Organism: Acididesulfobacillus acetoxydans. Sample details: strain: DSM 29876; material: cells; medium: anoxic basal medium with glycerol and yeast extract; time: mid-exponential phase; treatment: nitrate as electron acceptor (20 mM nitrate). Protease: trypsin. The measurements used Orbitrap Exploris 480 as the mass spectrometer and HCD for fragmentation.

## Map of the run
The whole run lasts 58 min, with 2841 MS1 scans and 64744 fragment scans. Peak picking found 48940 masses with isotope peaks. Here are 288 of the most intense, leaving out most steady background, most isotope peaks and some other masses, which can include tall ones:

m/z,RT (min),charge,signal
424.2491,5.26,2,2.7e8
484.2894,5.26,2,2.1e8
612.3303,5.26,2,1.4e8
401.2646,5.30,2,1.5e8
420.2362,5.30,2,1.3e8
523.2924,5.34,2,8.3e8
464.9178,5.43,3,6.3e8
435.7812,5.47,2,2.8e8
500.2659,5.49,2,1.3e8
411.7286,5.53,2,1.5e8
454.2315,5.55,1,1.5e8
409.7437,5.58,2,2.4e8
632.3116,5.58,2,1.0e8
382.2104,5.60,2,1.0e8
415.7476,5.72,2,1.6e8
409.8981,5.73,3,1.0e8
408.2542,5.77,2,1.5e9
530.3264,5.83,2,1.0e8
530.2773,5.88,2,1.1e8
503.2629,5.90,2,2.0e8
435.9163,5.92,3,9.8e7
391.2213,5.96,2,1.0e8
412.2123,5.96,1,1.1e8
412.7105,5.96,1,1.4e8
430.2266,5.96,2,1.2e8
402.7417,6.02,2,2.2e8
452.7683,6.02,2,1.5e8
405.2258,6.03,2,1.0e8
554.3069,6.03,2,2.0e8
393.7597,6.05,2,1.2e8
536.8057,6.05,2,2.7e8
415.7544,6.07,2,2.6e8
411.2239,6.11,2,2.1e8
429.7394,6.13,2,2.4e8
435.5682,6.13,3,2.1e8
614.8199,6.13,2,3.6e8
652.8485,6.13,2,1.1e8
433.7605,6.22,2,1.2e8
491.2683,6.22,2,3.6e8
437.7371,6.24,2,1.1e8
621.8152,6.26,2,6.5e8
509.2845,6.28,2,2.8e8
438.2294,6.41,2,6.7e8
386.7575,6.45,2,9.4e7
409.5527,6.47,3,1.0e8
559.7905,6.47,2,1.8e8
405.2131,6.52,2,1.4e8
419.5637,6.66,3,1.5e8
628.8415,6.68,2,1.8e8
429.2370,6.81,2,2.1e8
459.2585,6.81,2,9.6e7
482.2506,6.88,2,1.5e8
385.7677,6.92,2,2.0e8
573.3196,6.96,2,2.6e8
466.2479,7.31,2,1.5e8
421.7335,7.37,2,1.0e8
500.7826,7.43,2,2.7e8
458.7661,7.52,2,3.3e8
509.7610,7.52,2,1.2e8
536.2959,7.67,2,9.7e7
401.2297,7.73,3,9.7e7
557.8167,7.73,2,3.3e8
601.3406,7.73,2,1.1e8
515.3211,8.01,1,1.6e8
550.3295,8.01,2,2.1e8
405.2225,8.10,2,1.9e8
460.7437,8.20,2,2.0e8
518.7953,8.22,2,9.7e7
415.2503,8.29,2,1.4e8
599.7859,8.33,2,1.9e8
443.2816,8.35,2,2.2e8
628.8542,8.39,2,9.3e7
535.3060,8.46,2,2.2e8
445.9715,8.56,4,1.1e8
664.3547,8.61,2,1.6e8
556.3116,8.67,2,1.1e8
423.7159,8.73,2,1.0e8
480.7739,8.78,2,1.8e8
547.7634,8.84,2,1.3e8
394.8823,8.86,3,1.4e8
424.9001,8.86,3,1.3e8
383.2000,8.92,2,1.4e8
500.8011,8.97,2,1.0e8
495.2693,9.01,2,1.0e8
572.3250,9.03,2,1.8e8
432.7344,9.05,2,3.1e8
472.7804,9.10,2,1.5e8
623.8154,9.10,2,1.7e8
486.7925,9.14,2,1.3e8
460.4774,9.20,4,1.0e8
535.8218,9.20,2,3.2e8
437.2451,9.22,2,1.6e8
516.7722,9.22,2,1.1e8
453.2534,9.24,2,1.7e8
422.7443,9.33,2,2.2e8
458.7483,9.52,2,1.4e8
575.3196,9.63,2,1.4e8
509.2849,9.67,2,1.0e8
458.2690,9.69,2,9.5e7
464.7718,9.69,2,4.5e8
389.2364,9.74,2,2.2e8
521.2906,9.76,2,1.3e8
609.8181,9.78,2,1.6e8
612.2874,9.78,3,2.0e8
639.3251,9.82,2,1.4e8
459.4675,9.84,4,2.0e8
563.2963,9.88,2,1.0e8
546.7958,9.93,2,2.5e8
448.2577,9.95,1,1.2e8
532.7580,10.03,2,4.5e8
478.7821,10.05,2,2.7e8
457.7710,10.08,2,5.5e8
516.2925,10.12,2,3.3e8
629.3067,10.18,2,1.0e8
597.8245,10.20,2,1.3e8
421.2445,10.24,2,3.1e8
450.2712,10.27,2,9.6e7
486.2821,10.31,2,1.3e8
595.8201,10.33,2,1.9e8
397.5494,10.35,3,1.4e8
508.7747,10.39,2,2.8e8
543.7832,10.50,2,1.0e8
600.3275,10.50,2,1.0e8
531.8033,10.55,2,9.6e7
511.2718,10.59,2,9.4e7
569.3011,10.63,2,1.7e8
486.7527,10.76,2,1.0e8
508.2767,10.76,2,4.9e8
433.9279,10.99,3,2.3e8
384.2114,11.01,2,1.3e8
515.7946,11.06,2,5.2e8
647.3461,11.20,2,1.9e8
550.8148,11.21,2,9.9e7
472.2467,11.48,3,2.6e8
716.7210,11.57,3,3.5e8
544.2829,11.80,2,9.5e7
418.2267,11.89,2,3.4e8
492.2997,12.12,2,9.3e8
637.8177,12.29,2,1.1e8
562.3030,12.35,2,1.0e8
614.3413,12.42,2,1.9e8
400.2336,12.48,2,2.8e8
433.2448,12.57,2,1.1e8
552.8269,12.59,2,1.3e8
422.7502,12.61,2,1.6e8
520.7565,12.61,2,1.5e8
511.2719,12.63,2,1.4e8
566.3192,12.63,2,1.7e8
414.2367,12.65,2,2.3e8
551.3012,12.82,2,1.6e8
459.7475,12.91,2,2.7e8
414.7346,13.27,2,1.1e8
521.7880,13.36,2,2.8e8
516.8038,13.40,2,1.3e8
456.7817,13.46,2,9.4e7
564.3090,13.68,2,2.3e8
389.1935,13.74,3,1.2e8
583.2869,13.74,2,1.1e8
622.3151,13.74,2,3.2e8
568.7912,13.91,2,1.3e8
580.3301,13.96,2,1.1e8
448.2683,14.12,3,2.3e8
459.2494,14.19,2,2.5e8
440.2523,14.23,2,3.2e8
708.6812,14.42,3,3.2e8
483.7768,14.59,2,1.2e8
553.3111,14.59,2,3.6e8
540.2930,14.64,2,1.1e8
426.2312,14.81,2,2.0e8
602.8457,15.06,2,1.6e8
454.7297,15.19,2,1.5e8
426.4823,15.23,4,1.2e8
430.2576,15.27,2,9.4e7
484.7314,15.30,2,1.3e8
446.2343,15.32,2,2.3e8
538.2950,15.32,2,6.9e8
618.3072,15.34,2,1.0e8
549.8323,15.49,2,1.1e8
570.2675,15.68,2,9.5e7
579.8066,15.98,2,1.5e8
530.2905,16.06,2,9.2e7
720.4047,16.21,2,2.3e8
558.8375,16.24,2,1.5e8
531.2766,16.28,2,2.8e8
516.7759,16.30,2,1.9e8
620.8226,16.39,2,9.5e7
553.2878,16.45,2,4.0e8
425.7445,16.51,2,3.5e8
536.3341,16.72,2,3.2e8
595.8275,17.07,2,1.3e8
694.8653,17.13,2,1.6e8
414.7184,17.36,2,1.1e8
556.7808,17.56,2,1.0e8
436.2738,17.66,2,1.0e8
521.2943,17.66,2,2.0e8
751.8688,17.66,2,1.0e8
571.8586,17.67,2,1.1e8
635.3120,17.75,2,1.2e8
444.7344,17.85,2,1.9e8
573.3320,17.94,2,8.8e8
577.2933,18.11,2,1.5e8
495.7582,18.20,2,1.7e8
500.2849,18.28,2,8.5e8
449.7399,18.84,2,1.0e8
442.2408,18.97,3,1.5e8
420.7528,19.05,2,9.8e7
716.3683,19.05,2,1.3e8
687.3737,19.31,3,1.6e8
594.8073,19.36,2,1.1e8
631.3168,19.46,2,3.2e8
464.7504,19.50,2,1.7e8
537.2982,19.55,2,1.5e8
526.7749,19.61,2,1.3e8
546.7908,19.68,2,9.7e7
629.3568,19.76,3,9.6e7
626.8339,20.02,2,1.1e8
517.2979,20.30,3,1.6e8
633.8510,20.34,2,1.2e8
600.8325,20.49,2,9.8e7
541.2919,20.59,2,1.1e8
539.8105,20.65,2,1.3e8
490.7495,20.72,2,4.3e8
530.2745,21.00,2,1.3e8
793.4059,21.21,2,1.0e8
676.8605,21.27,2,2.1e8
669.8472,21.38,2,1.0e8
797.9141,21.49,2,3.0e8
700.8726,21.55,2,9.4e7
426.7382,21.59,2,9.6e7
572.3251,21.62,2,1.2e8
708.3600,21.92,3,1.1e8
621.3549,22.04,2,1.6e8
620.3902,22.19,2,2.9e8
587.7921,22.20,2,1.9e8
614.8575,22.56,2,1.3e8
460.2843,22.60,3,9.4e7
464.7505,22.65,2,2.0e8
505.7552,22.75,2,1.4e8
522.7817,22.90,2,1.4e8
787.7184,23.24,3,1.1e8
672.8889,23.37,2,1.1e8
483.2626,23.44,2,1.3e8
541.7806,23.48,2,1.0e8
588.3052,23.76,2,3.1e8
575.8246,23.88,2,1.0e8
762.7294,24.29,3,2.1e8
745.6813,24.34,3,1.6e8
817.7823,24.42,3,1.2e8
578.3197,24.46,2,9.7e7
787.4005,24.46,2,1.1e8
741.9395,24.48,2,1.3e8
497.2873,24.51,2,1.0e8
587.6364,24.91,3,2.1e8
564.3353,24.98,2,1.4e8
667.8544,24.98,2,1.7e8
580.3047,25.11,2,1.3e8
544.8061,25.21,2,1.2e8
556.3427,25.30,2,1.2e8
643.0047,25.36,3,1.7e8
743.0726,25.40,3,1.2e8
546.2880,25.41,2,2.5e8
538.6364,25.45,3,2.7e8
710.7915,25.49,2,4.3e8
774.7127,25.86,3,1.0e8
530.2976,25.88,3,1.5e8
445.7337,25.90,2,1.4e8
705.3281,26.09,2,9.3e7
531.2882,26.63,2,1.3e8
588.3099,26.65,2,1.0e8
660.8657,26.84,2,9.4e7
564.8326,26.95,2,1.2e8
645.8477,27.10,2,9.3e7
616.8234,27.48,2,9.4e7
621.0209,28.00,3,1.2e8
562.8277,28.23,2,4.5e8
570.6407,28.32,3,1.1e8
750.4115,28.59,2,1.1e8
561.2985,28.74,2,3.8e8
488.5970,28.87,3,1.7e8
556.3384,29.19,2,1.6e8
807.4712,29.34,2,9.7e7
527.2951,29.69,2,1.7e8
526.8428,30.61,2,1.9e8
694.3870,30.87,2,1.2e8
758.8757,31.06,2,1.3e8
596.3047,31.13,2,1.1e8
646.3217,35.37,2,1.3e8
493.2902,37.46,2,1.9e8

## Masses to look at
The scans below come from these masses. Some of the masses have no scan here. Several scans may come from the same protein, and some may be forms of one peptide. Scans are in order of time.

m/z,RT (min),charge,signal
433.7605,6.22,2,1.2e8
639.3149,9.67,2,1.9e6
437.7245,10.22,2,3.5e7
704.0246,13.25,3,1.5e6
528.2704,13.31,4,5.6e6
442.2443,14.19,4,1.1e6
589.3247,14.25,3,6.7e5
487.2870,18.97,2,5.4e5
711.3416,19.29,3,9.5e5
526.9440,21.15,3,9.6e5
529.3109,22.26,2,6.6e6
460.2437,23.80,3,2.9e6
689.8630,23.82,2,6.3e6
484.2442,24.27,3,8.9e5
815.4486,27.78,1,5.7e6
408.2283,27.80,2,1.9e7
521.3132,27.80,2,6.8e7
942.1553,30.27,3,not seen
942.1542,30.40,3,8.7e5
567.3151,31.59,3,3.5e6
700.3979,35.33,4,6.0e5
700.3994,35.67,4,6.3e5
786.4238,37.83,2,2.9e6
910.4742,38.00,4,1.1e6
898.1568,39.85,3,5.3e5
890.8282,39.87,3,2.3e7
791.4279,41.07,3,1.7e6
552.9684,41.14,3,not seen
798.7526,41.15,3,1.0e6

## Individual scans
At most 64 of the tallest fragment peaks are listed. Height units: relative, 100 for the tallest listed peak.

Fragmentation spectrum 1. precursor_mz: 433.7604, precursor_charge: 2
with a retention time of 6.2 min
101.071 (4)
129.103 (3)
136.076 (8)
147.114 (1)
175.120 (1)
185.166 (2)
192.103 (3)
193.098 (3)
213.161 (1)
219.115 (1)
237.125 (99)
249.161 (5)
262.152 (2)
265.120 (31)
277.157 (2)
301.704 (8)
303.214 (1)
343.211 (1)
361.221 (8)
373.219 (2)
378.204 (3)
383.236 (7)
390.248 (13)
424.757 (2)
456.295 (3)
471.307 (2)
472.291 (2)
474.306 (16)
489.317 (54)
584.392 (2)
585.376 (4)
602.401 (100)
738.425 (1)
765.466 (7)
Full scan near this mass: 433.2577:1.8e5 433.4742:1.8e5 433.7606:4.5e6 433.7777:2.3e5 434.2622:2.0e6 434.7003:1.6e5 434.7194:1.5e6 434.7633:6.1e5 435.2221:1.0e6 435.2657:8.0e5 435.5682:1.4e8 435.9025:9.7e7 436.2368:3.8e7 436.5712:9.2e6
Matches:
- TYIVSRK | 0.99
From: CO-methylating acetyl-CoA synthase (DEACI_1304, A0A8S0WGF2)
Assigned peaks: y5 602.401, a2 237.125, y4 489.317, b2 265.120, y3 390.248, immonium Y 136.076, y5(2+) 301.704, y6 765.466, y6(2+) 383.236, int YI-28 249.161, y5-17 585.376, b3 378.204, y1-18 129.103, int IVSR 456.295, int IV-28 185.166, y4-17 472.291, y3-17 373.219, p-18(2+) 424.757, y5-18 584.392, y4-18 471.307, int YI 277.157, int VSR 343.211, y1 147.114, y2 303.214, int IV 213.161

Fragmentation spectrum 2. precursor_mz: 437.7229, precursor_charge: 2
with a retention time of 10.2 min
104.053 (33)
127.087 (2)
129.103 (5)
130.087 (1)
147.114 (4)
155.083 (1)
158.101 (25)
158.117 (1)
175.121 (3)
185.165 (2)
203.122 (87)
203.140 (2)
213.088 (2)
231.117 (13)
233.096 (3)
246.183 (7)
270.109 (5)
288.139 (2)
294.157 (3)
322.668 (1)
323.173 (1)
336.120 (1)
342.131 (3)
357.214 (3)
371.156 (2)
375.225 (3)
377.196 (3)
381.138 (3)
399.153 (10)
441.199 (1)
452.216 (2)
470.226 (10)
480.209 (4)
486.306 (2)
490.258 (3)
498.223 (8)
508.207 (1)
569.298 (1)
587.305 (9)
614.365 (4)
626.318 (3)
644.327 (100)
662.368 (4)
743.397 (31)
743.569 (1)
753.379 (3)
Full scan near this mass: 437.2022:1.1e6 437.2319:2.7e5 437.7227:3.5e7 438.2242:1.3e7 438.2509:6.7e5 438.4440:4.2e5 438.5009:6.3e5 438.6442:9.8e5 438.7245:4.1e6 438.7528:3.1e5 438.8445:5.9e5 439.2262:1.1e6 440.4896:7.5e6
Matches:
- MVGPDEVK | 0.99
From: CO-methylating acetyl-CoA synthase (DEACI_1304, A0A8S0WGF2)
Assigned peaks: y6 644.327, a2 203.122, immonium M 104.053, y7 743.397, b2 231.117, int GPDE 399.153, y5 587.305, y2 246.183, int GPD 270.109, y1-18 129.103, y1 147.114, y6-18 626.318, y3-18 357.214, y4 490.258, int PDE 342.131, y3 375.225, y5(2+) 294.157, b3 288.139, int GP-28 127.087, int PD 213.088, int PDEV 441.199, int GP 155.083, y5-18 569.298, y1-17 130.087, y6(2+) 322.668

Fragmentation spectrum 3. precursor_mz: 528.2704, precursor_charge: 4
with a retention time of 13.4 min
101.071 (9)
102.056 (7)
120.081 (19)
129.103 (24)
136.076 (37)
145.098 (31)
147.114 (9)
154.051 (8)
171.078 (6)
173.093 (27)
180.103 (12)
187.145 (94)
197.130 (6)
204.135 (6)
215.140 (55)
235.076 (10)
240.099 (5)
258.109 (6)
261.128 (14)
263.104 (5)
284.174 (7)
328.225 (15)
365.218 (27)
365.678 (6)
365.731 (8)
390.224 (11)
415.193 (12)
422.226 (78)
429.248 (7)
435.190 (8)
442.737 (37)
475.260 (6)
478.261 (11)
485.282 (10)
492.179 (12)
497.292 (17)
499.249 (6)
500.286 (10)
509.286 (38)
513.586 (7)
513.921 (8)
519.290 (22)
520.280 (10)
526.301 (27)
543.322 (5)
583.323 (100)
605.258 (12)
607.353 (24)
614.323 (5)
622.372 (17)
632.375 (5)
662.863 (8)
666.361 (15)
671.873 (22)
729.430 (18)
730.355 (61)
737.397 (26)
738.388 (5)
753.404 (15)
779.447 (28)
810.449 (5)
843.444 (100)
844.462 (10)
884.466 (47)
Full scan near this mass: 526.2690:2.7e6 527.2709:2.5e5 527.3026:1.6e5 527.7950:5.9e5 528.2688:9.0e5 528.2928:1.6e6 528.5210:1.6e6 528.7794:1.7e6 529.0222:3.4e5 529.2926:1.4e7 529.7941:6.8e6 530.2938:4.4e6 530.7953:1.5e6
Matches:
- SM[+15.9949]EQIYEGAIKDPAKQGTK | 0.99
From: CO-methylating acetyl-CoA synthase (DEACI_1304, A0A8S0WGF2)
Assigned peaks: immonium Y 136.076, y7(2+) 365.218, y12(2+) 607.353, y1-18 129.103, y13(2+) 671.873, y7 729.430, y14(2+) 753.404, b5 605.258, b4 492.179, y8 844.462, b2 235.076, immonium Q 101.071, y1 147.114, y13-18(2+) 662.863, immonium E 102.056, b2-64 171.078, y10(2+) 543.322, y6 632.375

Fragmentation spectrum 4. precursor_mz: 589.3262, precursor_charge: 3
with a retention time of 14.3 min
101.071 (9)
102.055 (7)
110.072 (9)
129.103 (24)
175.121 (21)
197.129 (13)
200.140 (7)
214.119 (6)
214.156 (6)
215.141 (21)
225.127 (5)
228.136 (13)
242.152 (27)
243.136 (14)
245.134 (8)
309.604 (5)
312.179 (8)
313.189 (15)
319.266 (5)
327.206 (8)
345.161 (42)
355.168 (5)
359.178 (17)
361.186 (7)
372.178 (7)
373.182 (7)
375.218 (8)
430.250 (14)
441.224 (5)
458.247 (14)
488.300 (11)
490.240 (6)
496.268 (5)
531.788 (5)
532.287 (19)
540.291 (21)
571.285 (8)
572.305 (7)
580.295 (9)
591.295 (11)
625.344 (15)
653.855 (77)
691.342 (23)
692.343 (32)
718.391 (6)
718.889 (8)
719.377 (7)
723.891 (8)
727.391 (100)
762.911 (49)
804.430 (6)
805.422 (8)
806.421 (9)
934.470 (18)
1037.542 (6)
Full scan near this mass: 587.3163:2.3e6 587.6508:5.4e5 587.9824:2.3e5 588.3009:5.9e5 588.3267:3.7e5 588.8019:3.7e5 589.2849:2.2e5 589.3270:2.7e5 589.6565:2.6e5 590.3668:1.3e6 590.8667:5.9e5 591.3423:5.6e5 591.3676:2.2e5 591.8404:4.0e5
Matches:
- AGLAFGGIPAGKREEHR | 0.99
From: CO-methylating acetyl-CoA synthase (DEACI_1304, A0A8S0WGF2)
Assigned peaks: y13(2+) 727.391, y12(2+) 653.855, y14(2+) 762.911, b3 242.152, y9(2+) 540.291, y1 175.121, y11(2+) 625.344, b4 313.189, int GGI 228.136, a2 101.071, immonium H 110.072, y2 312.179, b15-18(2+) 718.889, b15-17(2+) 719.377, immonium E 102.055, a3 214.156, y13-18(2+) 718.391, y3 441.224

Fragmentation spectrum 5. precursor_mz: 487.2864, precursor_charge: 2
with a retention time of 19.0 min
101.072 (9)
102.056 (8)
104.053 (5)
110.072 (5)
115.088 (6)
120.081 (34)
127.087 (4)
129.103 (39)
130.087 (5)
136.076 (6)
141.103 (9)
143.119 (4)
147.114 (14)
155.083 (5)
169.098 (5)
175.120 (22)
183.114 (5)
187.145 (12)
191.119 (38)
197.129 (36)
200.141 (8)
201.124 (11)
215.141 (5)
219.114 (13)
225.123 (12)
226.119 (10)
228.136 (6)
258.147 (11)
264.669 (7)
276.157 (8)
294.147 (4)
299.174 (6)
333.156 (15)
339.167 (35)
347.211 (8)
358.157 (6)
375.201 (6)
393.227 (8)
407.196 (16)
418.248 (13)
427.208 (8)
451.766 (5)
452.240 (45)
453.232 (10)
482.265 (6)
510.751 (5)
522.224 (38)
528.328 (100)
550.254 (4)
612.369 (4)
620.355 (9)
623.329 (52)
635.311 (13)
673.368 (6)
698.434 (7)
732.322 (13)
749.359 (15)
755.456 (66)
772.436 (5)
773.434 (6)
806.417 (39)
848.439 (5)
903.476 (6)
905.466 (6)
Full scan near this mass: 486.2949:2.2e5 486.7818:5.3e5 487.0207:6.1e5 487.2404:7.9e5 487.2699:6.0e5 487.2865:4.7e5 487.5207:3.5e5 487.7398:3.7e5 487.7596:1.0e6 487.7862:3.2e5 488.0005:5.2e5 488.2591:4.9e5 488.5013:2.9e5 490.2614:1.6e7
Matches:
- AFGGIPAGKR | 0.99
From: CO-methylating acetyl-CoA synthase (DEACI_1304, A0A8S0WGF2)
Assigned peaks: y5 528.328, y8 755.456, a2 191.119, immonium F 120.081, y1 175.120, b4 333.156, b2 219.114, int PAG 226.119, y7 698.434, y5(2+) 264.669, int FGGI 375.201, int GGI 228.136, y9(2+) 451.766

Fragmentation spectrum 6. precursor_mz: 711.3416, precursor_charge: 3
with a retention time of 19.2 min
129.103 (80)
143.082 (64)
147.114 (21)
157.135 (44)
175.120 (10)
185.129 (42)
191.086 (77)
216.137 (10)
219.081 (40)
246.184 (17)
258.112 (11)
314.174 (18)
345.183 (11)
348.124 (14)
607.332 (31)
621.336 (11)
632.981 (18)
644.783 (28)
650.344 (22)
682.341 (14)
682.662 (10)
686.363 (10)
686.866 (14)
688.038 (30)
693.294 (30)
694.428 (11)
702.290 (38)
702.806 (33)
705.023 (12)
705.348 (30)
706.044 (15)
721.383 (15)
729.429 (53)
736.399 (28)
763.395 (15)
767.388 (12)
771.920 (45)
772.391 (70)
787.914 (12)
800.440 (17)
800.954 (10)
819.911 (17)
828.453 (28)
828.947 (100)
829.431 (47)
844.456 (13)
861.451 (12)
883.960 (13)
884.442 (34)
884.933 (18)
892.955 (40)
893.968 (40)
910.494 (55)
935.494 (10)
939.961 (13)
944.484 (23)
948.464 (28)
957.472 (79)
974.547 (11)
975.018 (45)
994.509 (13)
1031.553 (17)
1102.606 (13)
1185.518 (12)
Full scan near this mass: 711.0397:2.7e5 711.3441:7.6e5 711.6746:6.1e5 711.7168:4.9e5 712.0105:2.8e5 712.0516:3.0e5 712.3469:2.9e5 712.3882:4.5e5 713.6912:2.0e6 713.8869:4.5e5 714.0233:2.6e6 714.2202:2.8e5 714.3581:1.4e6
Matches:
- SMEQIYEGAIKDPAKQGTK plus a calcium ion in place of two protons (+37.947 Da), site not determined | 0.40
From: CO-methylating acetyl-CoA synthase (DEACI_1304, A0A8S0WGF2), if the peptide is right
Assigned peaks: y1-18 129.103, y17(2+) 957.472, a2 191.086, y7 729.429, b2 219.081, y16(2+) 892.955, y16-17(2+) 884.442, b12-18(2+) 693.294, y17-18(2+) 948.464, b11(2+) 644.783, y1 147.114, y15-18(2+) 819.911, b3 348.124, y8 844.456

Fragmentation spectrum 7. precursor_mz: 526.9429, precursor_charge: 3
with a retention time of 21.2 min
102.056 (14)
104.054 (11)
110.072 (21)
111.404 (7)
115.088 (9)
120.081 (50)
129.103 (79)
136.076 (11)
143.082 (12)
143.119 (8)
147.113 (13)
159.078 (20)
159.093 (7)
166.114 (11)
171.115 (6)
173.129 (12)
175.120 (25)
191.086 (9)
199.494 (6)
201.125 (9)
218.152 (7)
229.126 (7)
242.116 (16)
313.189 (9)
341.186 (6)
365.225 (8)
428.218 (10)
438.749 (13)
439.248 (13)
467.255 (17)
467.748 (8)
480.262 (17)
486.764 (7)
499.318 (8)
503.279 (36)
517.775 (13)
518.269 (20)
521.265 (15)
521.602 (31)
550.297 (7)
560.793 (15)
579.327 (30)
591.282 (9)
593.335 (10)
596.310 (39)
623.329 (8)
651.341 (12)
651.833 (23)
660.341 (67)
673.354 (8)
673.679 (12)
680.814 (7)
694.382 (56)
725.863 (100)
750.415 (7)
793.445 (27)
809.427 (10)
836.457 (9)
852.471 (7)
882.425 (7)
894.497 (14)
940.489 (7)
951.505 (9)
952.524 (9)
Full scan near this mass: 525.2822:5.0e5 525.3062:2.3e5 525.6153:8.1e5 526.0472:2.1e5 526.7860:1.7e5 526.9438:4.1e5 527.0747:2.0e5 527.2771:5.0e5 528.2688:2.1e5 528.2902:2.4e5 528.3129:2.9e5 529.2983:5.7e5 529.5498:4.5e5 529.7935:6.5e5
Matches:
- KMQADFEGVLERR | 0.99
From: CO-methylating acetyl-CoA synthase (DEACI_1304, A0A8S0WGF2)
Assigned peaks: y12(2+) 725.863, y11(2+) 660.341, immonium F 120.081, y10(2+) 596.310, y8(2+) 503.279, y1 175.120, y11-17(2+) 651.833, y9(2+) 560.793, p-17(3+) 521.265, immonium E 102.056, y11-18(2+) 651.341, immonium M 104.054, y2(2+) 166.114, y6(2+) 365.225

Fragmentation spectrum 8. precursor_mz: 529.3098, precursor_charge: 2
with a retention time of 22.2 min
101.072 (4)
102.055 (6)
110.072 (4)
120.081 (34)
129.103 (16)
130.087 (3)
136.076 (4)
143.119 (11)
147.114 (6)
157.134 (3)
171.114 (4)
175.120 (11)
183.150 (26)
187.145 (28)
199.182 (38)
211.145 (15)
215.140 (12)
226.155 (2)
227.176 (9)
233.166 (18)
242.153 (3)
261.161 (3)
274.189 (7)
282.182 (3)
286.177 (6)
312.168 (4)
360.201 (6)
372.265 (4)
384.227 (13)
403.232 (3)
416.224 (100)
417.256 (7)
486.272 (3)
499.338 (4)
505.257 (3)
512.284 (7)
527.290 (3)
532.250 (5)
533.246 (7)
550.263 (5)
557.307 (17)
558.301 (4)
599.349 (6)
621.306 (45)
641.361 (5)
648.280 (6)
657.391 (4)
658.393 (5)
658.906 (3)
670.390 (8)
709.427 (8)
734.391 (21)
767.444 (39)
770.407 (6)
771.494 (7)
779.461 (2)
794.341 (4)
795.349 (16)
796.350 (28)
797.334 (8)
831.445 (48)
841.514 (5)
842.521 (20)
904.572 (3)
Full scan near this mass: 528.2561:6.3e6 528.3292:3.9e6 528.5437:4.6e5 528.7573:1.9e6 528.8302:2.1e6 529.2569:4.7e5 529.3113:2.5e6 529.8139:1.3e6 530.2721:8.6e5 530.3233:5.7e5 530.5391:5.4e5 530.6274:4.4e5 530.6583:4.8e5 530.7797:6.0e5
Matches:
- LIPLAM[+15.9949]EVR | 0.99
From: CO-methylating acetyl-CoA synthase (DEACI_1304, A0A8S0WGF2)
Assigned peaks: y7(2+) 416.224, y7 831.445, y5 621.306, y7-64 767.444, a2 199.182, y6 734.391, y5-64 557.307, y7-64(2+) 384.227, y1 175.120, b2 227.176, y6-64 670.390, y2 274.189, y4-17 533.246, immonium E 102.055, y4 550.263, int PLA 282.182, y3 403.232, y4-64 486.272

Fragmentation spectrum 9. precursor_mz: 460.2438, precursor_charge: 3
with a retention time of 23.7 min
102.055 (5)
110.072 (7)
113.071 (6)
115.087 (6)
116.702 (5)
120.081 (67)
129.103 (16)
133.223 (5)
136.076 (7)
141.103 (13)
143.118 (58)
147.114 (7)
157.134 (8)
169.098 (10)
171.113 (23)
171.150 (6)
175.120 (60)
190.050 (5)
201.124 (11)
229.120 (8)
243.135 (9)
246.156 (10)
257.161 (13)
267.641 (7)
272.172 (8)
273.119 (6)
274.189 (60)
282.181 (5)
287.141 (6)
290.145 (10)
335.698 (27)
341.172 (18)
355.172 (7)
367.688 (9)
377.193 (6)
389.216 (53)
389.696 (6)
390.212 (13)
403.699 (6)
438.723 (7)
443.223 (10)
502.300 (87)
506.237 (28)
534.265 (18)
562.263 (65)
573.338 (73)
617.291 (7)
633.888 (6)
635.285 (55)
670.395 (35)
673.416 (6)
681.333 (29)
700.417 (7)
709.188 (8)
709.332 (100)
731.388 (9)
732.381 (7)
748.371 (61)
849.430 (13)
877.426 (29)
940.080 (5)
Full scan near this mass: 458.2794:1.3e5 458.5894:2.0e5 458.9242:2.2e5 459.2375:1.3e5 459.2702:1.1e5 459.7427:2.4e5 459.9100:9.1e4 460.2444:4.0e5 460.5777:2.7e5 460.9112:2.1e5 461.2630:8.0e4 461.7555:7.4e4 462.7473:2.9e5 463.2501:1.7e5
Matches:
- FREEFPAIVDR | 0.99
From: CO-methylating acetyl-CoA synthase (DEACI_1304, A0A8S0WGF2)
Assigned peaks: b5 709.332, y4 502.300, y5 573.338, immonium F 120.081, b4 562.263, y1 175.120, y3 389.216, y6 670.395, b7 877.426, y6(2+) 335.698, a4 534.265, int PA-28 141.103, a7 849.430, int PA 169.098, y2 290.145, b5(2+) 355.172, y2-17 273.119, b6(2+) 403.699, int PAI 282.181, immonium E 102.055

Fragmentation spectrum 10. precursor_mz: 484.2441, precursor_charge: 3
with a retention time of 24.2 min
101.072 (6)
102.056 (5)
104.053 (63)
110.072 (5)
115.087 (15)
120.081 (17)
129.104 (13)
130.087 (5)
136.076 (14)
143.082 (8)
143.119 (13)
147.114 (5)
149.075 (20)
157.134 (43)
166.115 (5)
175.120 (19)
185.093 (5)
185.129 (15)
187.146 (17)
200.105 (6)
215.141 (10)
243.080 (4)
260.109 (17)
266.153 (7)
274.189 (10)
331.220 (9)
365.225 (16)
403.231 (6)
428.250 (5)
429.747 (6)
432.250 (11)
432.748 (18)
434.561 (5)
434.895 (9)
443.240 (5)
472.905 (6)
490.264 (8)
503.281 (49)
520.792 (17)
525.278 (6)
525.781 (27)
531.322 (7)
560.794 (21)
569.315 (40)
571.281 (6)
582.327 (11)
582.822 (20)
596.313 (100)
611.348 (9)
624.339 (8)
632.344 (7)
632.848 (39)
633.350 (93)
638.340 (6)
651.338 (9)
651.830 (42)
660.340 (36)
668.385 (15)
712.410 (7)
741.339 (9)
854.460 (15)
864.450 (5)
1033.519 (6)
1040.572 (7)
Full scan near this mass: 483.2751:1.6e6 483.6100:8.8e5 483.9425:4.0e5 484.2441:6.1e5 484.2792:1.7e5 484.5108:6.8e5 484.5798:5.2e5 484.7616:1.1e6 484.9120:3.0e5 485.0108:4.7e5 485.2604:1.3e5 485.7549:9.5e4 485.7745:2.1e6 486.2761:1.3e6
Against scan 7, the neutral mass is about 128.10 Da lighter. The peaks in common include that scan's y1, y2(2+), y6(2+), y8(2+), y9(2+), y10(2+) and y11(2+).
Matches:
- MQADFEGVLERR | 0.99
From: CO-methylating acetyl-CoA synthase (DEACI_1304, A0A8S0WGF2)
Assigned peaks: y10(2+) 596.313, immonium M 104.053, y8(2+) 503.281, y11-17(2+) 651.830, y11(2+) 660.340, y9(2+) 560.794, y1 175.120, immonium F 120.081, b2 260.109, y6(2+) 365.225, y2 331.220, y11-18(2+) 651.338, y6-17 712.410, y7(2+) 429.747, immonium Q 101.072, int QA 200.105, y2(2+) 166.115, immonium E 102.056, y3-17 443.240, b2-17 243.080

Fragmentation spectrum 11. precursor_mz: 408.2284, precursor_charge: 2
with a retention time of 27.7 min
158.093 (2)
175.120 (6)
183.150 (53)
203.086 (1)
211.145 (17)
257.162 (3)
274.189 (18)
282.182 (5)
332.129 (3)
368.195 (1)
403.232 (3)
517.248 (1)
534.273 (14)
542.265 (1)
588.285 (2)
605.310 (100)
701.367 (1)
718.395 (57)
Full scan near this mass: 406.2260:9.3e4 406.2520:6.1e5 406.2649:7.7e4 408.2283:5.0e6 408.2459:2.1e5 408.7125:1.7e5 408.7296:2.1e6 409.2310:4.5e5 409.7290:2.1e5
Against scan 8, this peptide measures about 242.16 Da lighter. Recurring here: that scan's y1, y2 and y3.
Matches:
- PLAMEVR | 0.99
From: CO-methylating acetyl-CoA synthase (DEACI_1304, A0A8S0WGF2)
Assigned peaks: y5 605.310, y6 718.395, a2 183.150, y2 274.189, b2 211.145, y4 534.273, y1 175.120, b3 282.182, y3 403.232, y2-17 257.162, int AME 332.129, y5-17 588.285, y1-17 158.093, int AM 203.086, b5 542.265, y6-17 701.367, y4-17 517.248

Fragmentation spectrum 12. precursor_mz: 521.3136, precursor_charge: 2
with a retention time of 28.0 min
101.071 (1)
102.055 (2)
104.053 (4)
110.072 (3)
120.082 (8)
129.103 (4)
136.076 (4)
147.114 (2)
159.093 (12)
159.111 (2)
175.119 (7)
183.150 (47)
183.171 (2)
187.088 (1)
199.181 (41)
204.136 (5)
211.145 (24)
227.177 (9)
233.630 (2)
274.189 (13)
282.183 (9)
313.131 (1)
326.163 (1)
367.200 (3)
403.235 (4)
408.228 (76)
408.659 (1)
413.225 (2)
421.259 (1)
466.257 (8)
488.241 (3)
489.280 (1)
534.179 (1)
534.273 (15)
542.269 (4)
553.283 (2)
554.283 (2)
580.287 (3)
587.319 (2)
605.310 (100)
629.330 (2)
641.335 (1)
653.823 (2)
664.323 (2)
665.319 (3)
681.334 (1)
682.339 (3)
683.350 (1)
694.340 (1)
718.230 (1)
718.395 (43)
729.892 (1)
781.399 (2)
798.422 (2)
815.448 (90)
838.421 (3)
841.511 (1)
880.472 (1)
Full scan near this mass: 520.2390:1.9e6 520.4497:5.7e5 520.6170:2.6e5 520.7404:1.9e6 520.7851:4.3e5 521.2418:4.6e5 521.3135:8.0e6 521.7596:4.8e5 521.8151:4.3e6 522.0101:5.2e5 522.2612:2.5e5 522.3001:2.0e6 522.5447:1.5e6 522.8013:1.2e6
Relative to scan 8, this peptide measures about 15.99 Da lighter. Recurring here: that scan's b2, y1, y2 and y3. Shifted by that mass, divided by the ion's charge: that scan's y4 to 534.273, y5 to 605.310, y6 to 718.395, y7 to 815.448, y7(2+) to 408.228.
Matches:
- LIPLAMEVR | 0.99
From: CO-methylating acetyl-CoA synthase (DEACI_1304, A0A8S0WGF2)
Assigned peaks: y5 605.310, y7 815.448, y7(2+) 408.228, int IP-28 183.150, y6 718.395, a2 199.181, int IP 211.145, y4 534.273, y2 274.189, b2 227.177, int PLA 282.183, y1 175.119, immonium M 104.053, int PLAME 542.269, y3 403.235, y7-17 798.422, int PLAM 413.225, immonium E 102.055, int PLAMEV 641.335

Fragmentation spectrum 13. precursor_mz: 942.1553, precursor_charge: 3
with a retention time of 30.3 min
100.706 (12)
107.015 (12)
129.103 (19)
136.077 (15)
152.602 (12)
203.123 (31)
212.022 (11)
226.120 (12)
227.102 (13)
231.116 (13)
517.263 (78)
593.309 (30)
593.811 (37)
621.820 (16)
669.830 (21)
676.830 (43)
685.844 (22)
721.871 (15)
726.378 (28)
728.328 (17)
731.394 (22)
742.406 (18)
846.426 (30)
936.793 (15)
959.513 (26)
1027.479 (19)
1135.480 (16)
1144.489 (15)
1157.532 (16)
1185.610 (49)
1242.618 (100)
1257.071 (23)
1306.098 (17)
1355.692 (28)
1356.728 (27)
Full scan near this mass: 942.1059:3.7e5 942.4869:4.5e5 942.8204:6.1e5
Matches:
- MVGPDEVKDGQITVIGPELDTIPDGTK | 0.90
From: CO-methylating acetyl-CoA synthase (DEACI_1304, A0A8S0WGF2)
Assigned peaks: y12 1242.618, y5 517.263, y11 1185.610, b13-18(2+) 676.830, y11(2+) isotope 593.811, a2 203.123, y11(2+) 593.309, y8 846.426, y13 1355.692, b14-18(2+) 726.378, y9 959.513, y7 731.394, b13(2+) 685.844, y13-17(2+) 669.830, y1-18 129.103, b7 728.328, y12(2+) 621.820, int PE 227.102, b2 231.116

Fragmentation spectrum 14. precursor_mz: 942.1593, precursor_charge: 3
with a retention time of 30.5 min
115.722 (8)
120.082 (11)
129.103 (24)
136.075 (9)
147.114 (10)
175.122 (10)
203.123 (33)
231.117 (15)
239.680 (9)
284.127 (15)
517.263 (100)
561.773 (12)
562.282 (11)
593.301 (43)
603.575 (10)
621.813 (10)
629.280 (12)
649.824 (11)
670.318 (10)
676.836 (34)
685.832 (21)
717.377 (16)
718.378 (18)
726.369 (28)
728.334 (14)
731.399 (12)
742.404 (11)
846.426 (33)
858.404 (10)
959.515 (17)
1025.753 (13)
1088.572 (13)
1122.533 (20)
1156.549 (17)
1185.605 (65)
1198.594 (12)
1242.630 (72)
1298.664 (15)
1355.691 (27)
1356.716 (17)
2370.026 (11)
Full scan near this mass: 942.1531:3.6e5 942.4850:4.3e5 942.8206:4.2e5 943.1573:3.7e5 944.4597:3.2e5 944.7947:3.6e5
The same precursor as scan 13 and at about the same time. Shared peaks include that scan's y5, y7, y8, y9, y11, y11(2+), y12 and y12(2+).
Matches:
- MVGPDEVKDGQITVIGPELDTIPDGTK | 0.90
From: CO-methylating acetyl-CoA synthase (DEACI_1304, A0A8S0WGF2)
Assigned peaks: y5 517.263, y12 1242.630, y11 1185.605, y11(2+) 593.301, b13-18(2+) 676.836, y8 846.426, a2 203.123, b14-18(2+) 726.369, y1-18 129.103, b13(2+) 685.832, y9 959.515, b11 1156.549, int GPE 284.127, b2 231.117, b7 728.334, y7 731.399, y12(2+) 621.813, y1 147.114

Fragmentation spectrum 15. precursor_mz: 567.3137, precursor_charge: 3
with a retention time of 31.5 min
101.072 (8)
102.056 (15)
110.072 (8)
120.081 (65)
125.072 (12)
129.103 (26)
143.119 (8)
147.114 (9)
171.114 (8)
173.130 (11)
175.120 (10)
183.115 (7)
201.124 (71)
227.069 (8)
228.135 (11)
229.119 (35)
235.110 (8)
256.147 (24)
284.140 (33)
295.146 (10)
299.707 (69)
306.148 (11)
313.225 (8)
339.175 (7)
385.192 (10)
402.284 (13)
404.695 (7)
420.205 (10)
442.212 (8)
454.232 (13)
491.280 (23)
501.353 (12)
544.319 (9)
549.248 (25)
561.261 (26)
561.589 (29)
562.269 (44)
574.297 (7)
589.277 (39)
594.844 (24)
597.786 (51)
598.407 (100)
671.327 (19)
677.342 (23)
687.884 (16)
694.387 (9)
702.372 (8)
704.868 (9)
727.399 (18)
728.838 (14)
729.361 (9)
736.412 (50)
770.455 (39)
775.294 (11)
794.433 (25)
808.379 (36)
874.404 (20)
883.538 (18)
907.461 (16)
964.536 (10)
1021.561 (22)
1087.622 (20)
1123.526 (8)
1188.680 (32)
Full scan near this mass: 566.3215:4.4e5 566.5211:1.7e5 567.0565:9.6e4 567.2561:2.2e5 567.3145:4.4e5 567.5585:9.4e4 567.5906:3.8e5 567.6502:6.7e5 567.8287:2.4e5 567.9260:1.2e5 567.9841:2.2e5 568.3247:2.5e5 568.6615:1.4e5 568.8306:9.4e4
Matches:
- VEPWTGFLGDPVVRK | 0.99
From: CO-methylating acetyl-CoA synthase (DEACI_1304, A0A8S0WGF2)
Assigned peaks: y5 598.407, a2 201.124, y5(2+) 299.707, immonium F 120.081, y13(2+) 736.412, y7 770.455, int PWTGF 589.277, b2 229.119, int PW 284.140, y11 1188.680, y1-18 129.103, int PW-28 256.147, y11(2+) 594.844, y10 1087.622, y13-18(2+) 727.399, y8 883.538, y12(2+) 687.884, immonium E 102.056, y3 402.284, y4 501.353, int TGF 306.148, int PWT 385.192, y10(2+) 544.319, y1 147.114, int LG-28 143.119, int PWTG 442.212, int LG 171.114
Looks chimeric with: QDDFASEVMKEMNR, charge 3, m/z 567.26; its peaks: y1 175.120, y3 420.205, y4 549.248, y5 677.342, y6 808.379, y9 1123.526

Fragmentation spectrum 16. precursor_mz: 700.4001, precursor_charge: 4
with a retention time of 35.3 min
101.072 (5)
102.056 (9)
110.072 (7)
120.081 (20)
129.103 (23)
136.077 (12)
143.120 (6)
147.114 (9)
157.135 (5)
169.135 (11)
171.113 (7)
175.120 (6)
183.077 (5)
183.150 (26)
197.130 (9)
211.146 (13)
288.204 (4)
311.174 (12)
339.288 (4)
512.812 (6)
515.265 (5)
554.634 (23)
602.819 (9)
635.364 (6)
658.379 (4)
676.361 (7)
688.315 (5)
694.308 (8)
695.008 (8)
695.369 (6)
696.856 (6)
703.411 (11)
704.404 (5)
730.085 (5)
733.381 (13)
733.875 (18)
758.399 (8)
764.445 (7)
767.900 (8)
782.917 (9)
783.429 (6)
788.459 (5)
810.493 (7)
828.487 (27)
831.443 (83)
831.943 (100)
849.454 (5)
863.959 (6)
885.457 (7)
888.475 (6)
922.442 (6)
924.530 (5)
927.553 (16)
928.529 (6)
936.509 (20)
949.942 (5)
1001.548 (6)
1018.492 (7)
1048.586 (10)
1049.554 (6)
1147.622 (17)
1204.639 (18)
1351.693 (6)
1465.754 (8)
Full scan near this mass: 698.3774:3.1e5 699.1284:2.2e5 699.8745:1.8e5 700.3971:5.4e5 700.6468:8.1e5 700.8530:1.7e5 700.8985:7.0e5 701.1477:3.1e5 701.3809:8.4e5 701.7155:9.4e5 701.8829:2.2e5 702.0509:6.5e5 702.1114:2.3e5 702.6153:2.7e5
Matches:
- GIKLTSVEVPIPVNFGPAFEGETIRK | 0.90
From: CO-methylating acetyl-CoA synthase (DEACI_1304, A0A8S0WGF2)
Assigned peaks: y15(2+) isotope 831.943, y15(2+) 831.443, b8 828.487, int PI-28 183.150, y1-18 129.103, y15(3+) 554.634, y17(2+) 936.509, immonium F 120.081, y11 1204.639, y10 1147.622, b9 927.553, y13(2+) 733.381, int PI 211.146, int PVN 311.174, y6 703.411, int VP-28 169.135, b20(2+) 1048.586, y14(2+) 782.917, y11(2+) 602.819, immonium E 102.056, int VP 197.130, y1 147.114, y13 1465.754, y12(2+) 676.361, b2 171.113, b8-18 810.493, a2 143.120, b10(2+) 512.812, y12 1351.693, int PVNFG 515.265

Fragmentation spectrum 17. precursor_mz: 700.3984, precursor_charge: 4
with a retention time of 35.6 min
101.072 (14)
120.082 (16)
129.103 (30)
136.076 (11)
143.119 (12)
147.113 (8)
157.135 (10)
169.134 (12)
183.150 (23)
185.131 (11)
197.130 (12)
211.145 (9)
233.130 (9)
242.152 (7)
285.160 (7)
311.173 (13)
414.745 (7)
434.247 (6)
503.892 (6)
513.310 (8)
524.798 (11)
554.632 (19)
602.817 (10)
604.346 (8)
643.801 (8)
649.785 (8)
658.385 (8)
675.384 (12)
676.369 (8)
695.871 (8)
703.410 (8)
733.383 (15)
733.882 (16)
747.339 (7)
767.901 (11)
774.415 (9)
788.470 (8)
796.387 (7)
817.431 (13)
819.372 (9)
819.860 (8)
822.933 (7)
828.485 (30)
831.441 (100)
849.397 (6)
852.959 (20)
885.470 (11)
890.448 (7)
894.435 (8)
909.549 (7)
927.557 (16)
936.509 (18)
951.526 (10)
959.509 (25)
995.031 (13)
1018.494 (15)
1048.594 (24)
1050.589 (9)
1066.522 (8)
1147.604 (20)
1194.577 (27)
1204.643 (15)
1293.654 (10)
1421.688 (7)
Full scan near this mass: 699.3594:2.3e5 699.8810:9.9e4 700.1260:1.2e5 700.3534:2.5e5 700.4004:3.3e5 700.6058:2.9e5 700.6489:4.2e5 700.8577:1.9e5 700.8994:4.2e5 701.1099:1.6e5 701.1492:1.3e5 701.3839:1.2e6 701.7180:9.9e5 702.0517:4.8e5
Same precursor as scan 16 and at about the same time. Shared peaks include scan 16's y10, y11, y11(2+), y12(2+), y13(2+), y15(2+), y15(3+) and y17(2+).
Matches:
- GIKLTSVEVPIPVNFGPAFEGETIRK | 0.90
From: CO-methylating acetyl-CoA synthase (DEACI_1304, A0A8S0WGF2)
Assigned peaks: y15(2+) 831.441, b8 828.485, y1-18 129.103, b20(2+) 1048.594, y10 1147.604, y15(3+) 554.632, y17(2+) 936.509, immonium F 120.082, y13(2+) isotope 733.882, b9 927.557, y11 1204.643, y13(2+) 733.383, int PVN 311.173, a2 143.119, y11(2+) 602.817, y14-17(2+) 774.415, y12(2+) 676.369, y1 147.113, y6 703.410, y15-17(2+) 822.933, b8(2+) 414.745, b9-18 909.549

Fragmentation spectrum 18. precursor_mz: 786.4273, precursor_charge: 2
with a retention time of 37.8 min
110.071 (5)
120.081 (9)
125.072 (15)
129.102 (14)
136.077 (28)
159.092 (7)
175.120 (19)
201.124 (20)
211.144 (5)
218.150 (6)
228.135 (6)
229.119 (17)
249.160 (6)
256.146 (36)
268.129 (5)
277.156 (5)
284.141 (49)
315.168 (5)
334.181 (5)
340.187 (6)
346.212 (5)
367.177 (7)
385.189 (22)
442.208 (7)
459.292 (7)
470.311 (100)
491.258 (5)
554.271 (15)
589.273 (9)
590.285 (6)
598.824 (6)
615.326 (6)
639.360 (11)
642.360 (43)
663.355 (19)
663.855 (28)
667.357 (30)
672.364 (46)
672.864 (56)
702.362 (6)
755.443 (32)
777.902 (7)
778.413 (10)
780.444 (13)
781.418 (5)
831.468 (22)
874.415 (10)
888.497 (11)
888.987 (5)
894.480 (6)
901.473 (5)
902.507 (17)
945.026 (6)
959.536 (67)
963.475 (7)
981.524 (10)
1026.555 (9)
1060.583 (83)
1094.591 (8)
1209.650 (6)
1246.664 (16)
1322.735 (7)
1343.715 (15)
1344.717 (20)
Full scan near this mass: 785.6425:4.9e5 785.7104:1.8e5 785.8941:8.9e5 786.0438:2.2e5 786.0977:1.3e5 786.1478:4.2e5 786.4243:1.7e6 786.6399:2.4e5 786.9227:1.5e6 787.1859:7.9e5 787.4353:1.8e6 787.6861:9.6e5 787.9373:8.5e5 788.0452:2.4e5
Relative to scan 15, the neutral mass is about 128.08 Da lighter. Recurring here: scan 15's b2. Shifted by that mass, divided by the ion's charge: that scan's y8 to 755.443 (y7 here), y10 to 959.536 (y9 here), y11 to 1060.583 (y10 here), y13(2+) to 672.364 (y12(2+) here).
Matches:
- VEPWTGFLGDPVVR | 0.90
From: CO-methylating acetyl-CoA synthase (DEACI_1304, A0A8S0WGF2)
Assigned peaks: y4 470.311, y10 1060.583, y9 959.536, y12(2+) isotope 672.864, int PW 284.141, y12(2+) 672.364, y6 642.360, int PW-28 256.146, y7 755.443, y12-18(2+) isotope 663.855, int PWT 385.189, y12 isotope 1344.717, a2 201.124, y1 175.120, y12-18(2+) 663.355, y8 902.507, b2 229.119, y11 1246.664, y12 1343.715, immonium F 120.081, int PWT-18 367.177, immonium W 159.092, p-17(2+) 777.902, int PWTG 442.208, int PWTGFL 702.362, y11-17(2+) 615.326
Looks chimeric with: GREPNIINSLYLNPLELEEHNLKLQAK, charge 4, m/z 787.19; its peaks: y2 218.150, y3 346.212, y4 459.292, b5 554.271, b6 667.357, b7 780.444, b8 894.480

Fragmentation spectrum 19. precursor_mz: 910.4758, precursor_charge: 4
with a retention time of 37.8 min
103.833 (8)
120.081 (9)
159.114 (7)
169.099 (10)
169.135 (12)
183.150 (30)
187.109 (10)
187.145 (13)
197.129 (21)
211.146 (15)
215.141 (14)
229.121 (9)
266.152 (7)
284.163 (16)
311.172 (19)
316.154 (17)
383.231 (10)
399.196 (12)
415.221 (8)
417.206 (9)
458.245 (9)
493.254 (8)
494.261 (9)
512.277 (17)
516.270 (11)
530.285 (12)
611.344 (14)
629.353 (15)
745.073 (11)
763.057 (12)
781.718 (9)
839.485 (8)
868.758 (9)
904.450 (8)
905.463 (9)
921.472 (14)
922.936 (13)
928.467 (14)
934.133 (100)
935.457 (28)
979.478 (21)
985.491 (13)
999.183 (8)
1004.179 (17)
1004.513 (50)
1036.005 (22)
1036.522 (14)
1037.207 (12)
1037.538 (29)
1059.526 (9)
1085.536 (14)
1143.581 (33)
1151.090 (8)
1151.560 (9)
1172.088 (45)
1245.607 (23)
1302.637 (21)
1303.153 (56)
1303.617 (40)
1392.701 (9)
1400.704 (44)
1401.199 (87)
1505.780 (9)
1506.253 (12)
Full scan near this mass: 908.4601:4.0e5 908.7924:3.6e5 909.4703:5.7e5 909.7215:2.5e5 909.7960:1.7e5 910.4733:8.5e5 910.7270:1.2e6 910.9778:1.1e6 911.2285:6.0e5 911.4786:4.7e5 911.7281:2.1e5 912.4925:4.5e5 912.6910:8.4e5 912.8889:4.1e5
Matches:
- LTSVEVPIPVNFGPAFEGETIRKGDTYVEFGGGR | 0.90
From: CO-methylating acetyl-CoA synthase (DEACI_1304, A0A8S0WGF2)
Assigned peaks: y26(3+) 934.133, y26(2+) isotope 1401.199, y28(3+) isotope 1004.513, y22(2+) 1172.088, y26(2+) 1400.704, y21(2+) 1143.581, int PI-28 183.150, y29(3+) isotope 1037.538, y23(2+) 1245.607, y24(2+) 1302.637, b2-18 197.129, int PVN 311.172, b5-18 512.277, int SVE 316.154, y28(3+) 1004.179, b3-18 284.163, b6 629.353, int PI 211.146, y17(2+) 921.472, b6-18 611.344, b2 215.141, a2 187.145, y9 985.491, y29(3+) 1037.207, b5 530.285, b4-18 383.231, int PA 169.099, int SV 187.109, y24(3+) 868.758, y22(3+) 781.718, immonium F 120.081, y19(2+) 1059.526, y28(2+) 1505.780, int PVNF 458.245, int VE 229.121, int SVEV 415.221, b8 839.485, y5 493.254, int SV-28 159.114

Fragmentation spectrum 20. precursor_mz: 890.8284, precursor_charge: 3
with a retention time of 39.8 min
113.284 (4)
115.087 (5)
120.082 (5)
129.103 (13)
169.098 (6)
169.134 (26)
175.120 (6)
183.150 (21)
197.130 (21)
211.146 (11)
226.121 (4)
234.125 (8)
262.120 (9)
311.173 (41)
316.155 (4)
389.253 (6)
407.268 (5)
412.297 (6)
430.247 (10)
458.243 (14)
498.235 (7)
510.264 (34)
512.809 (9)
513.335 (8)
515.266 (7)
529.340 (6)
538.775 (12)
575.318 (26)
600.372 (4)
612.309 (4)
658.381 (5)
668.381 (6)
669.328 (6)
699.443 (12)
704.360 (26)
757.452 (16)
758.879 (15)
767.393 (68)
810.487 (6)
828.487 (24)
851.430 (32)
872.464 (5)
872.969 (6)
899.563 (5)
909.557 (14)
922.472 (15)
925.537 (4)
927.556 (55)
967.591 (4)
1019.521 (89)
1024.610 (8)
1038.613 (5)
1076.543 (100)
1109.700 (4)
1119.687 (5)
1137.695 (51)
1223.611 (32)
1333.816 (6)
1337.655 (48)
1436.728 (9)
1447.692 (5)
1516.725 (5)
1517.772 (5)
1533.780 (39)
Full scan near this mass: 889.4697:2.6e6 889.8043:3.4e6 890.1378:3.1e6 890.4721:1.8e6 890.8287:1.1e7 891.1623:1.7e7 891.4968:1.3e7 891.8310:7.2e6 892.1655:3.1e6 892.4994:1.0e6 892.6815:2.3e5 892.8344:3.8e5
Compared with scan 17, this peptide measures about 128.10 Da lighter. The peaks in common include that scan's b8 and b9. Shifted by that mass, divided by the ion's charge: scan 17's y6 to 575.318 (y5 here), y10 to 1019.521 (y9 here), y11 to 1076.543 (y10 here), y11(2+) to 538.775 (y10(2+) here), y12(2+) to 612.309 (y11(2+) here).
Matches:
- GIKLTSVEVPIPVNFGPAFEGETIR | 0.99
From: CO-methylating acetyl-CoA synthase (DEACI_1304, A0A8S0WGF2)
Assigned peaks: y10 1076.543, y9 1019.521, y14(2+) 767.393, b9 927.556, b11 1137.695, y12 1337.655, int PVN 311.173, y14 1533.780, y9(2+) 510.264, y11 1223.611, y7 851.430, y5 575.318, y6 704.360, int VP-28 169.134, b8 828.487, int PI-28 183.150, int VP 197.130, y14-17(2+) 758.879, y8 922.472, int PVNF 458.243, y10(2+) 538.775, b7 699.443, int PI 211.146, y13 1436.728, b10(2+) 512.809, int NF 262.120, int NF-28 234.125, b10 1024.610, int PVNFG 515.266, y16(2+) isotope 872.969, y1 175.120, y3 389.253, int PIPVNF 668.381, b13 1333.816, y12(2+) 669.328, b4 412.297, int PA 169.098, b11-18 1119.687, immonium F 120.082, a9 899.563, y16(2+) 872.464, int VPIP 407.268, y11(2+) 612.309, int GPA 226.121, b6 600.372, a11 1109.700

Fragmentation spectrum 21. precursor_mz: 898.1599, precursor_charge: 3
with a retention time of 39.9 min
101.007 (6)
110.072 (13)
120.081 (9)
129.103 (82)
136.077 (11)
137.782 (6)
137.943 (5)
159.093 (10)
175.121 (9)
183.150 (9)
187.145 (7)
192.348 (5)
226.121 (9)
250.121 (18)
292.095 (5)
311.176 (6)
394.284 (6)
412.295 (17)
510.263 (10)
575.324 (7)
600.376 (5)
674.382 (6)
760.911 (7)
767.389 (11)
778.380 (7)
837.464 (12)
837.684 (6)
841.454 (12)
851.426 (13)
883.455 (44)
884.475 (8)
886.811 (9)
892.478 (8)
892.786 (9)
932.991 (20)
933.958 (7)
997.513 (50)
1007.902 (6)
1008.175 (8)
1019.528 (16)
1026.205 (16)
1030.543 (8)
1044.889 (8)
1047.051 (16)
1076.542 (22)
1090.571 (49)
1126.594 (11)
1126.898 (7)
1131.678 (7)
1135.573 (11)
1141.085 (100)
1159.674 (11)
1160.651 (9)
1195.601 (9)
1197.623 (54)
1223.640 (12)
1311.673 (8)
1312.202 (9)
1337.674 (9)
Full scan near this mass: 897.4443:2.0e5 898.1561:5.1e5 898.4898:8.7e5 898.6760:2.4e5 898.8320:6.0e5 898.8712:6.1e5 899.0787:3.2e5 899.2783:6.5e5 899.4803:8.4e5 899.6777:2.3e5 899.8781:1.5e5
Matches: no reliable match

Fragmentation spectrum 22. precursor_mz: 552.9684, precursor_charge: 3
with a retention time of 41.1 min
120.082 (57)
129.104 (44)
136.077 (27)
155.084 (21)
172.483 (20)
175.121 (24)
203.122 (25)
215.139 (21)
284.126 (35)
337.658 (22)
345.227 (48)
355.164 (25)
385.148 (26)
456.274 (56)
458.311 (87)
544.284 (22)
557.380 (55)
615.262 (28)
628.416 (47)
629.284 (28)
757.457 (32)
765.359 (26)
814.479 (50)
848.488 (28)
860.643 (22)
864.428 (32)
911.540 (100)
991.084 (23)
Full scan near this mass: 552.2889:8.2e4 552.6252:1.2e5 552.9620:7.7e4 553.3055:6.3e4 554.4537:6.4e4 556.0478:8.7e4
Matches:
- MVDWTIPGEAVILGR | 0.99
From: CO-methylating acetyl-CoA synthase (DEACI_1304, A0A8S0WGF2)
Assigned peaks: y9 911.540, y4 458.311, y9(2+) 456.274, y5 557.380, y8 814.479, y3 345.227, y6 628.416, int PGE 284.126, y7 757.457, b5-18 615.262, int PGEA 355.164, a2 203.122, y1 175.121, int PG 155.084, int TI 215.139

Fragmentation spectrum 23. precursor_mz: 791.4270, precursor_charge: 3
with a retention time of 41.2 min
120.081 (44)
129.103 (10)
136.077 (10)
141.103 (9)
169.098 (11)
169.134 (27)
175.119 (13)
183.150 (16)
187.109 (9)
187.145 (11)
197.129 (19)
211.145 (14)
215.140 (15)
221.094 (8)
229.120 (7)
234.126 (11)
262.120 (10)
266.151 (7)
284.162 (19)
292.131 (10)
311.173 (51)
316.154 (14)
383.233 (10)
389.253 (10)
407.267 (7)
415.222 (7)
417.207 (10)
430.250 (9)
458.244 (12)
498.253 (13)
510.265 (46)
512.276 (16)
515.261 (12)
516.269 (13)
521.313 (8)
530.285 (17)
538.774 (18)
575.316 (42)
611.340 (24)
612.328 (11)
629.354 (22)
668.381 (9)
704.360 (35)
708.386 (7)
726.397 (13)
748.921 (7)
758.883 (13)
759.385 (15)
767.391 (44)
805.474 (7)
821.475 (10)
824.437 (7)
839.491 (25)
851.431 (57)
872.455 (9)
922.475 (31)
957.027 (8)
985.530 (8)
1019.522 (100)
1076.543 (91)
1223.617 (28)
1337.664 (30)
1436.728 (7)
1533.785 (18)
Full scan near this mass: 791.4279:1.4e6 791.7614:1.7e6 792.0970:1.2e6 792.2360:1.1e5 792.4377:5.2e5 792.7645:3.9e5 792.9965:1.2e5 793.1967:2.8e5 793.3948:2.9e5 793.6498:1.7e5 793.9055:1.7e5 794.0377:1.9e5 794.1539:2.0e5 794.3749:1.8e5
Against scan 20, this peptide measures about 298.20 Da lighter. The peaks in common include that scan's y10, y10(2+), y11, y12, y13, y14, y14(2+) and y16(2+). Moved by the same mass: that scan's b8 to 530.285 (b5 here), b9 to 629.354 (b6 here), b11 to 839.491 (b8 here).
Matches:
- LTSVEVPIPVNFGPAFEGETIR | 0.99
From: CO-methylating acetyl-CoA synthase (DEACI_1304, A0A8S0WGF2)
Assigned peaks: y9 1019.522, y10 1076.543, y7 851.431, int PVN 311.173, y9(2+) 510.265, y14(2+) 767.391, immonium F 120.081, y5 575.316, y6 704.360, y8 922.475, y12 1337.664, y11 1223.617, b8 839.491, b6-18 611.340, b6 629.354, b2-18 197.129, b3-18 284.162, y14 1533.785, y10(2+) 538.774, b5 530.285, b5-18 512.276, int PI-28 183.150, y14-17(2+) isotope 759.385, b2 215.140, int PI 211.145, int SVE 316.154, y1 175.119, y14-17(2+) 758.883, int PVNF 458.244, int PVNFG 515.261, int PA 169.098, a2 187.145, int NF-28 234.126, b8-18 821.475, b4-18 383.233, int NF 262.120, y3 389.253, int SV 187.109, int PA-28 141.103, y16(2+) 872.455, int PIPVNF 668.381, int PIPVN 521.313, int SVEV 415.222, int VPIP 407.267, y13 1436.728, int VE 229.120

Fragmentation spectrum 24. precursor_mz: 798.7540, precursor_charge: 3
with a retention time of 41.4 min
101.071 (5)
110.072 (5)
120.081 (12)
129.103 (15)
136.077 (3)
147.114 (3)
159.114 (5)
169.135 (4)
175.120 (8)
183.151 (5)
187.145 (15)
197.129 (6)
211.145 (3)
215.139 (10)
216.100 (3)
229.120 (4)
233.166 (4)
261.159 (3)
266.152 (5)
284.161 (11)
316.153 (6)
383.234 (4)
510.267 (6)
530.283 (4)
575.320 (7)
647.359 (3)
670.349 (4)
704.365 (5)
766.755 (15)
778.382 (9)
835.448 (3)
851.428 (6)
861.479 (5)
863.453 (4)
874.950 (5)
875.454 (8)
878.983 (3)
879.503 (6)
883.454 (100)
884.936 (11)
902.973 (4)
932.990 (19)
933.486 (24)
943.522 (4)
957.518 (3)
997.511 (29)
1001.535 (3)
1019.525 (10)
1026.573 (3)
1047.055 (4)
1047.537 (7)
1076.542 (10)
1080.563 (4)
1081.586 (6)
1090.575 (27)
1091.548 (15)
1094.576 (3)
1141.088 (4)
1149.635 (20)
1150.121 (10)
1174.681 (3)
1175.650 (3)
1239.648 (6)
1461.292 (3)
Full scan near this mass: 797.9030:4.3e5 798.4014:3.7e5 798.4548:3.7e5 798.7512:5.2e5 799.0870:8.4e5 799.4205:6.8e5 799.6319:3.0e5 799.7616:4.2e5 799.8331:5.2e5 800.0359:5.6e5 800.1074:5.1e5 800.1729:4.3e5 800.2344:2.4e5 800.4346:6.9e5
Matches: unknown

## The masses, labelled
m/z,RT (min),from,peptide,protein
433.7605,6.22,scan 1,TYIVSRK,CO-methylating acetyl-CoA synthase (A0A8S0WGF2)
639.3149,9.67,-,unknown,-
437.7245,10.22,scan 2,MVGPDEVK,CO-methylating acetyl-CoA synthase (A0A8S0WGF2)
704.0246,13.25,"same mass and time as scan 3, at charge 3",SM[+15.9949]EQIYEGAIKDPAKQGTK,CO-methylating acetyl-CoA synthase (A0A8S0WGF2)
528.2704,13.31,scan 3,SM[+15.9949]EQIYEGAIKDPAKQGTK,CO-methylating acetyl-CoA synthase (A0A8S0WGF2)
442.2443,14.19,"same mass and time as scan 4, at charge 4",AGLAFGGIPAGKREEHR,CO-methylating acetyl-CoA synthase (A0A8S0WGF2)
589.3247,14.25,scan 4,AGLAFGGIPAGKREEHR,CO-methylating acetyl-CoA synthase (A0A8S0WGF2)
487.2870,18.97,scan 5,AFGGIPAGKR,CO-methylating acetyl-CoA synthase (A0A8S0WGF2)
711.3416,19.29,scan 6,"SMEQIYEGAIKDPAKQGTK, carrying a calcium ion in place of two protons (+37.947 Da) at an undetermined site (only a guess)","CO-methylating acetyl-CoA synthase (A0A8S0WGF2), if the peptide is right"
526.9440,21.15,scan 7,KMQADFEGVLERR,CO-methylating acetyl-CoA synthase (A0A8S0WGF2)
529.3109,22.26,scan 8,LIPLAM[+15.9949]EVR,CO-methylating acetyl-CoA synthase (A0A8S0WGF2)
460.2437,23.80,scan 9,FREEFPAIVDR,CO-methylating acetyl-CoA synthase (A0A8S0WGF2)
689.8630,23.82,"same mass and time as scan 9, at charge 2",FREEFPAIVDR,CO-methylating acetyl-CoA synthase (A0A8S0WGF2)
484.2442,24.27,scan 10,MQADFEGVLERR,CO-methylating acetyl-CoA synthase (A0A8S0WGF2)
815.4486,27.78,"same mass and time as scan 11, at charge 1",PLAMEVR,CO-methylating acetyl-CoA synthase (A0A8S0WGF2)
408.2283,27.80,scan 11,PLAMEVR,CO-methylating acetyl-CoA synthase (A0A8S0WGF2)
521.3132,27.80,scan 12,LIPLAMEVR,CO-methylating acetyl-CoA synthase (A0A8S0WGF2)
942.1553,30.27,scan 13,MVGPDEVKDGQITVIGPELDTIPDGTK,CO-methylating acetyl-CoA synthase (A0A8S0WGF2)
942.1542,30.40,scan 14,MVGPDEVKDGQITVIGPELDTIPDGTK,CO-methylating acetyl-CoA synthase (A0A8S0WGF2)
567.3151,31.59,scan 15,VEPWTGFLGDPVVRK,CO-methylating acetyl-CoA synthase (A0A8S0WGF2)
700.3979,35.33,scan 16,GIKLTSVEVPIPVNFGPAFEGETIRK,CO-methylating acetyl-CoA synthase (A0A8S0WGF2)
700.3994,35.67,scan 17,GIKLTSVEVPIPVNFGPAFEGETIRK,CO-methylating acetyl-CoA synthase (A0A8S0WGF2)
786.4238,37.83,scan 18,VEPWTGFLGDPVVR,CO-methylating acetyl-CoA synthase (A0A8S0WGF2)
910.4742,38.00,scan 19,LTSVEVPIPVNFGPAFEGETIRKGDTYVEFGGGR,CO-methylating acetyl-CoA synthase (A0A8S0WGF2)
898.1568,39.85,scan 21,unknown,-
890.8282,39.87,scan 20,GIKLTSVEVPIPVNFGPAFEGETIR,CO-methylating acetyl-CoA synthase (A0A8S0WGF2)
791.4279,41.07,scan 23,LTSVEVPIPVNFGPAFEGETIR,CO-methylating acetyl-CoA synthase (A0A8S0WGF2)
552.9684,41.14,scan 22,MVDWTIPGEAVILGR,CO-methylating acetyl-CoA synthase (A0A8S0WGF2)
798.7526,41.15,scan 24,unknown,-

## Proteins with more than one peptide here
- Scans 1, 2, 3, 4, 5, 7, 8, 9, 10, 11, 12, 13, 14, 15, 16, 17, 18, 19, 20, 22 and 23: 18 peptides of CO-methylating acetyl-CoA synthase (DEACI_1304, A0A8S0WGF2). These scans cover residues 2-20, 126-140, 145-159, 222-238, 298-343, 352-378, 391-403, 449-459 and 647-653 of its 726 residues. Scan 6 may belong here too.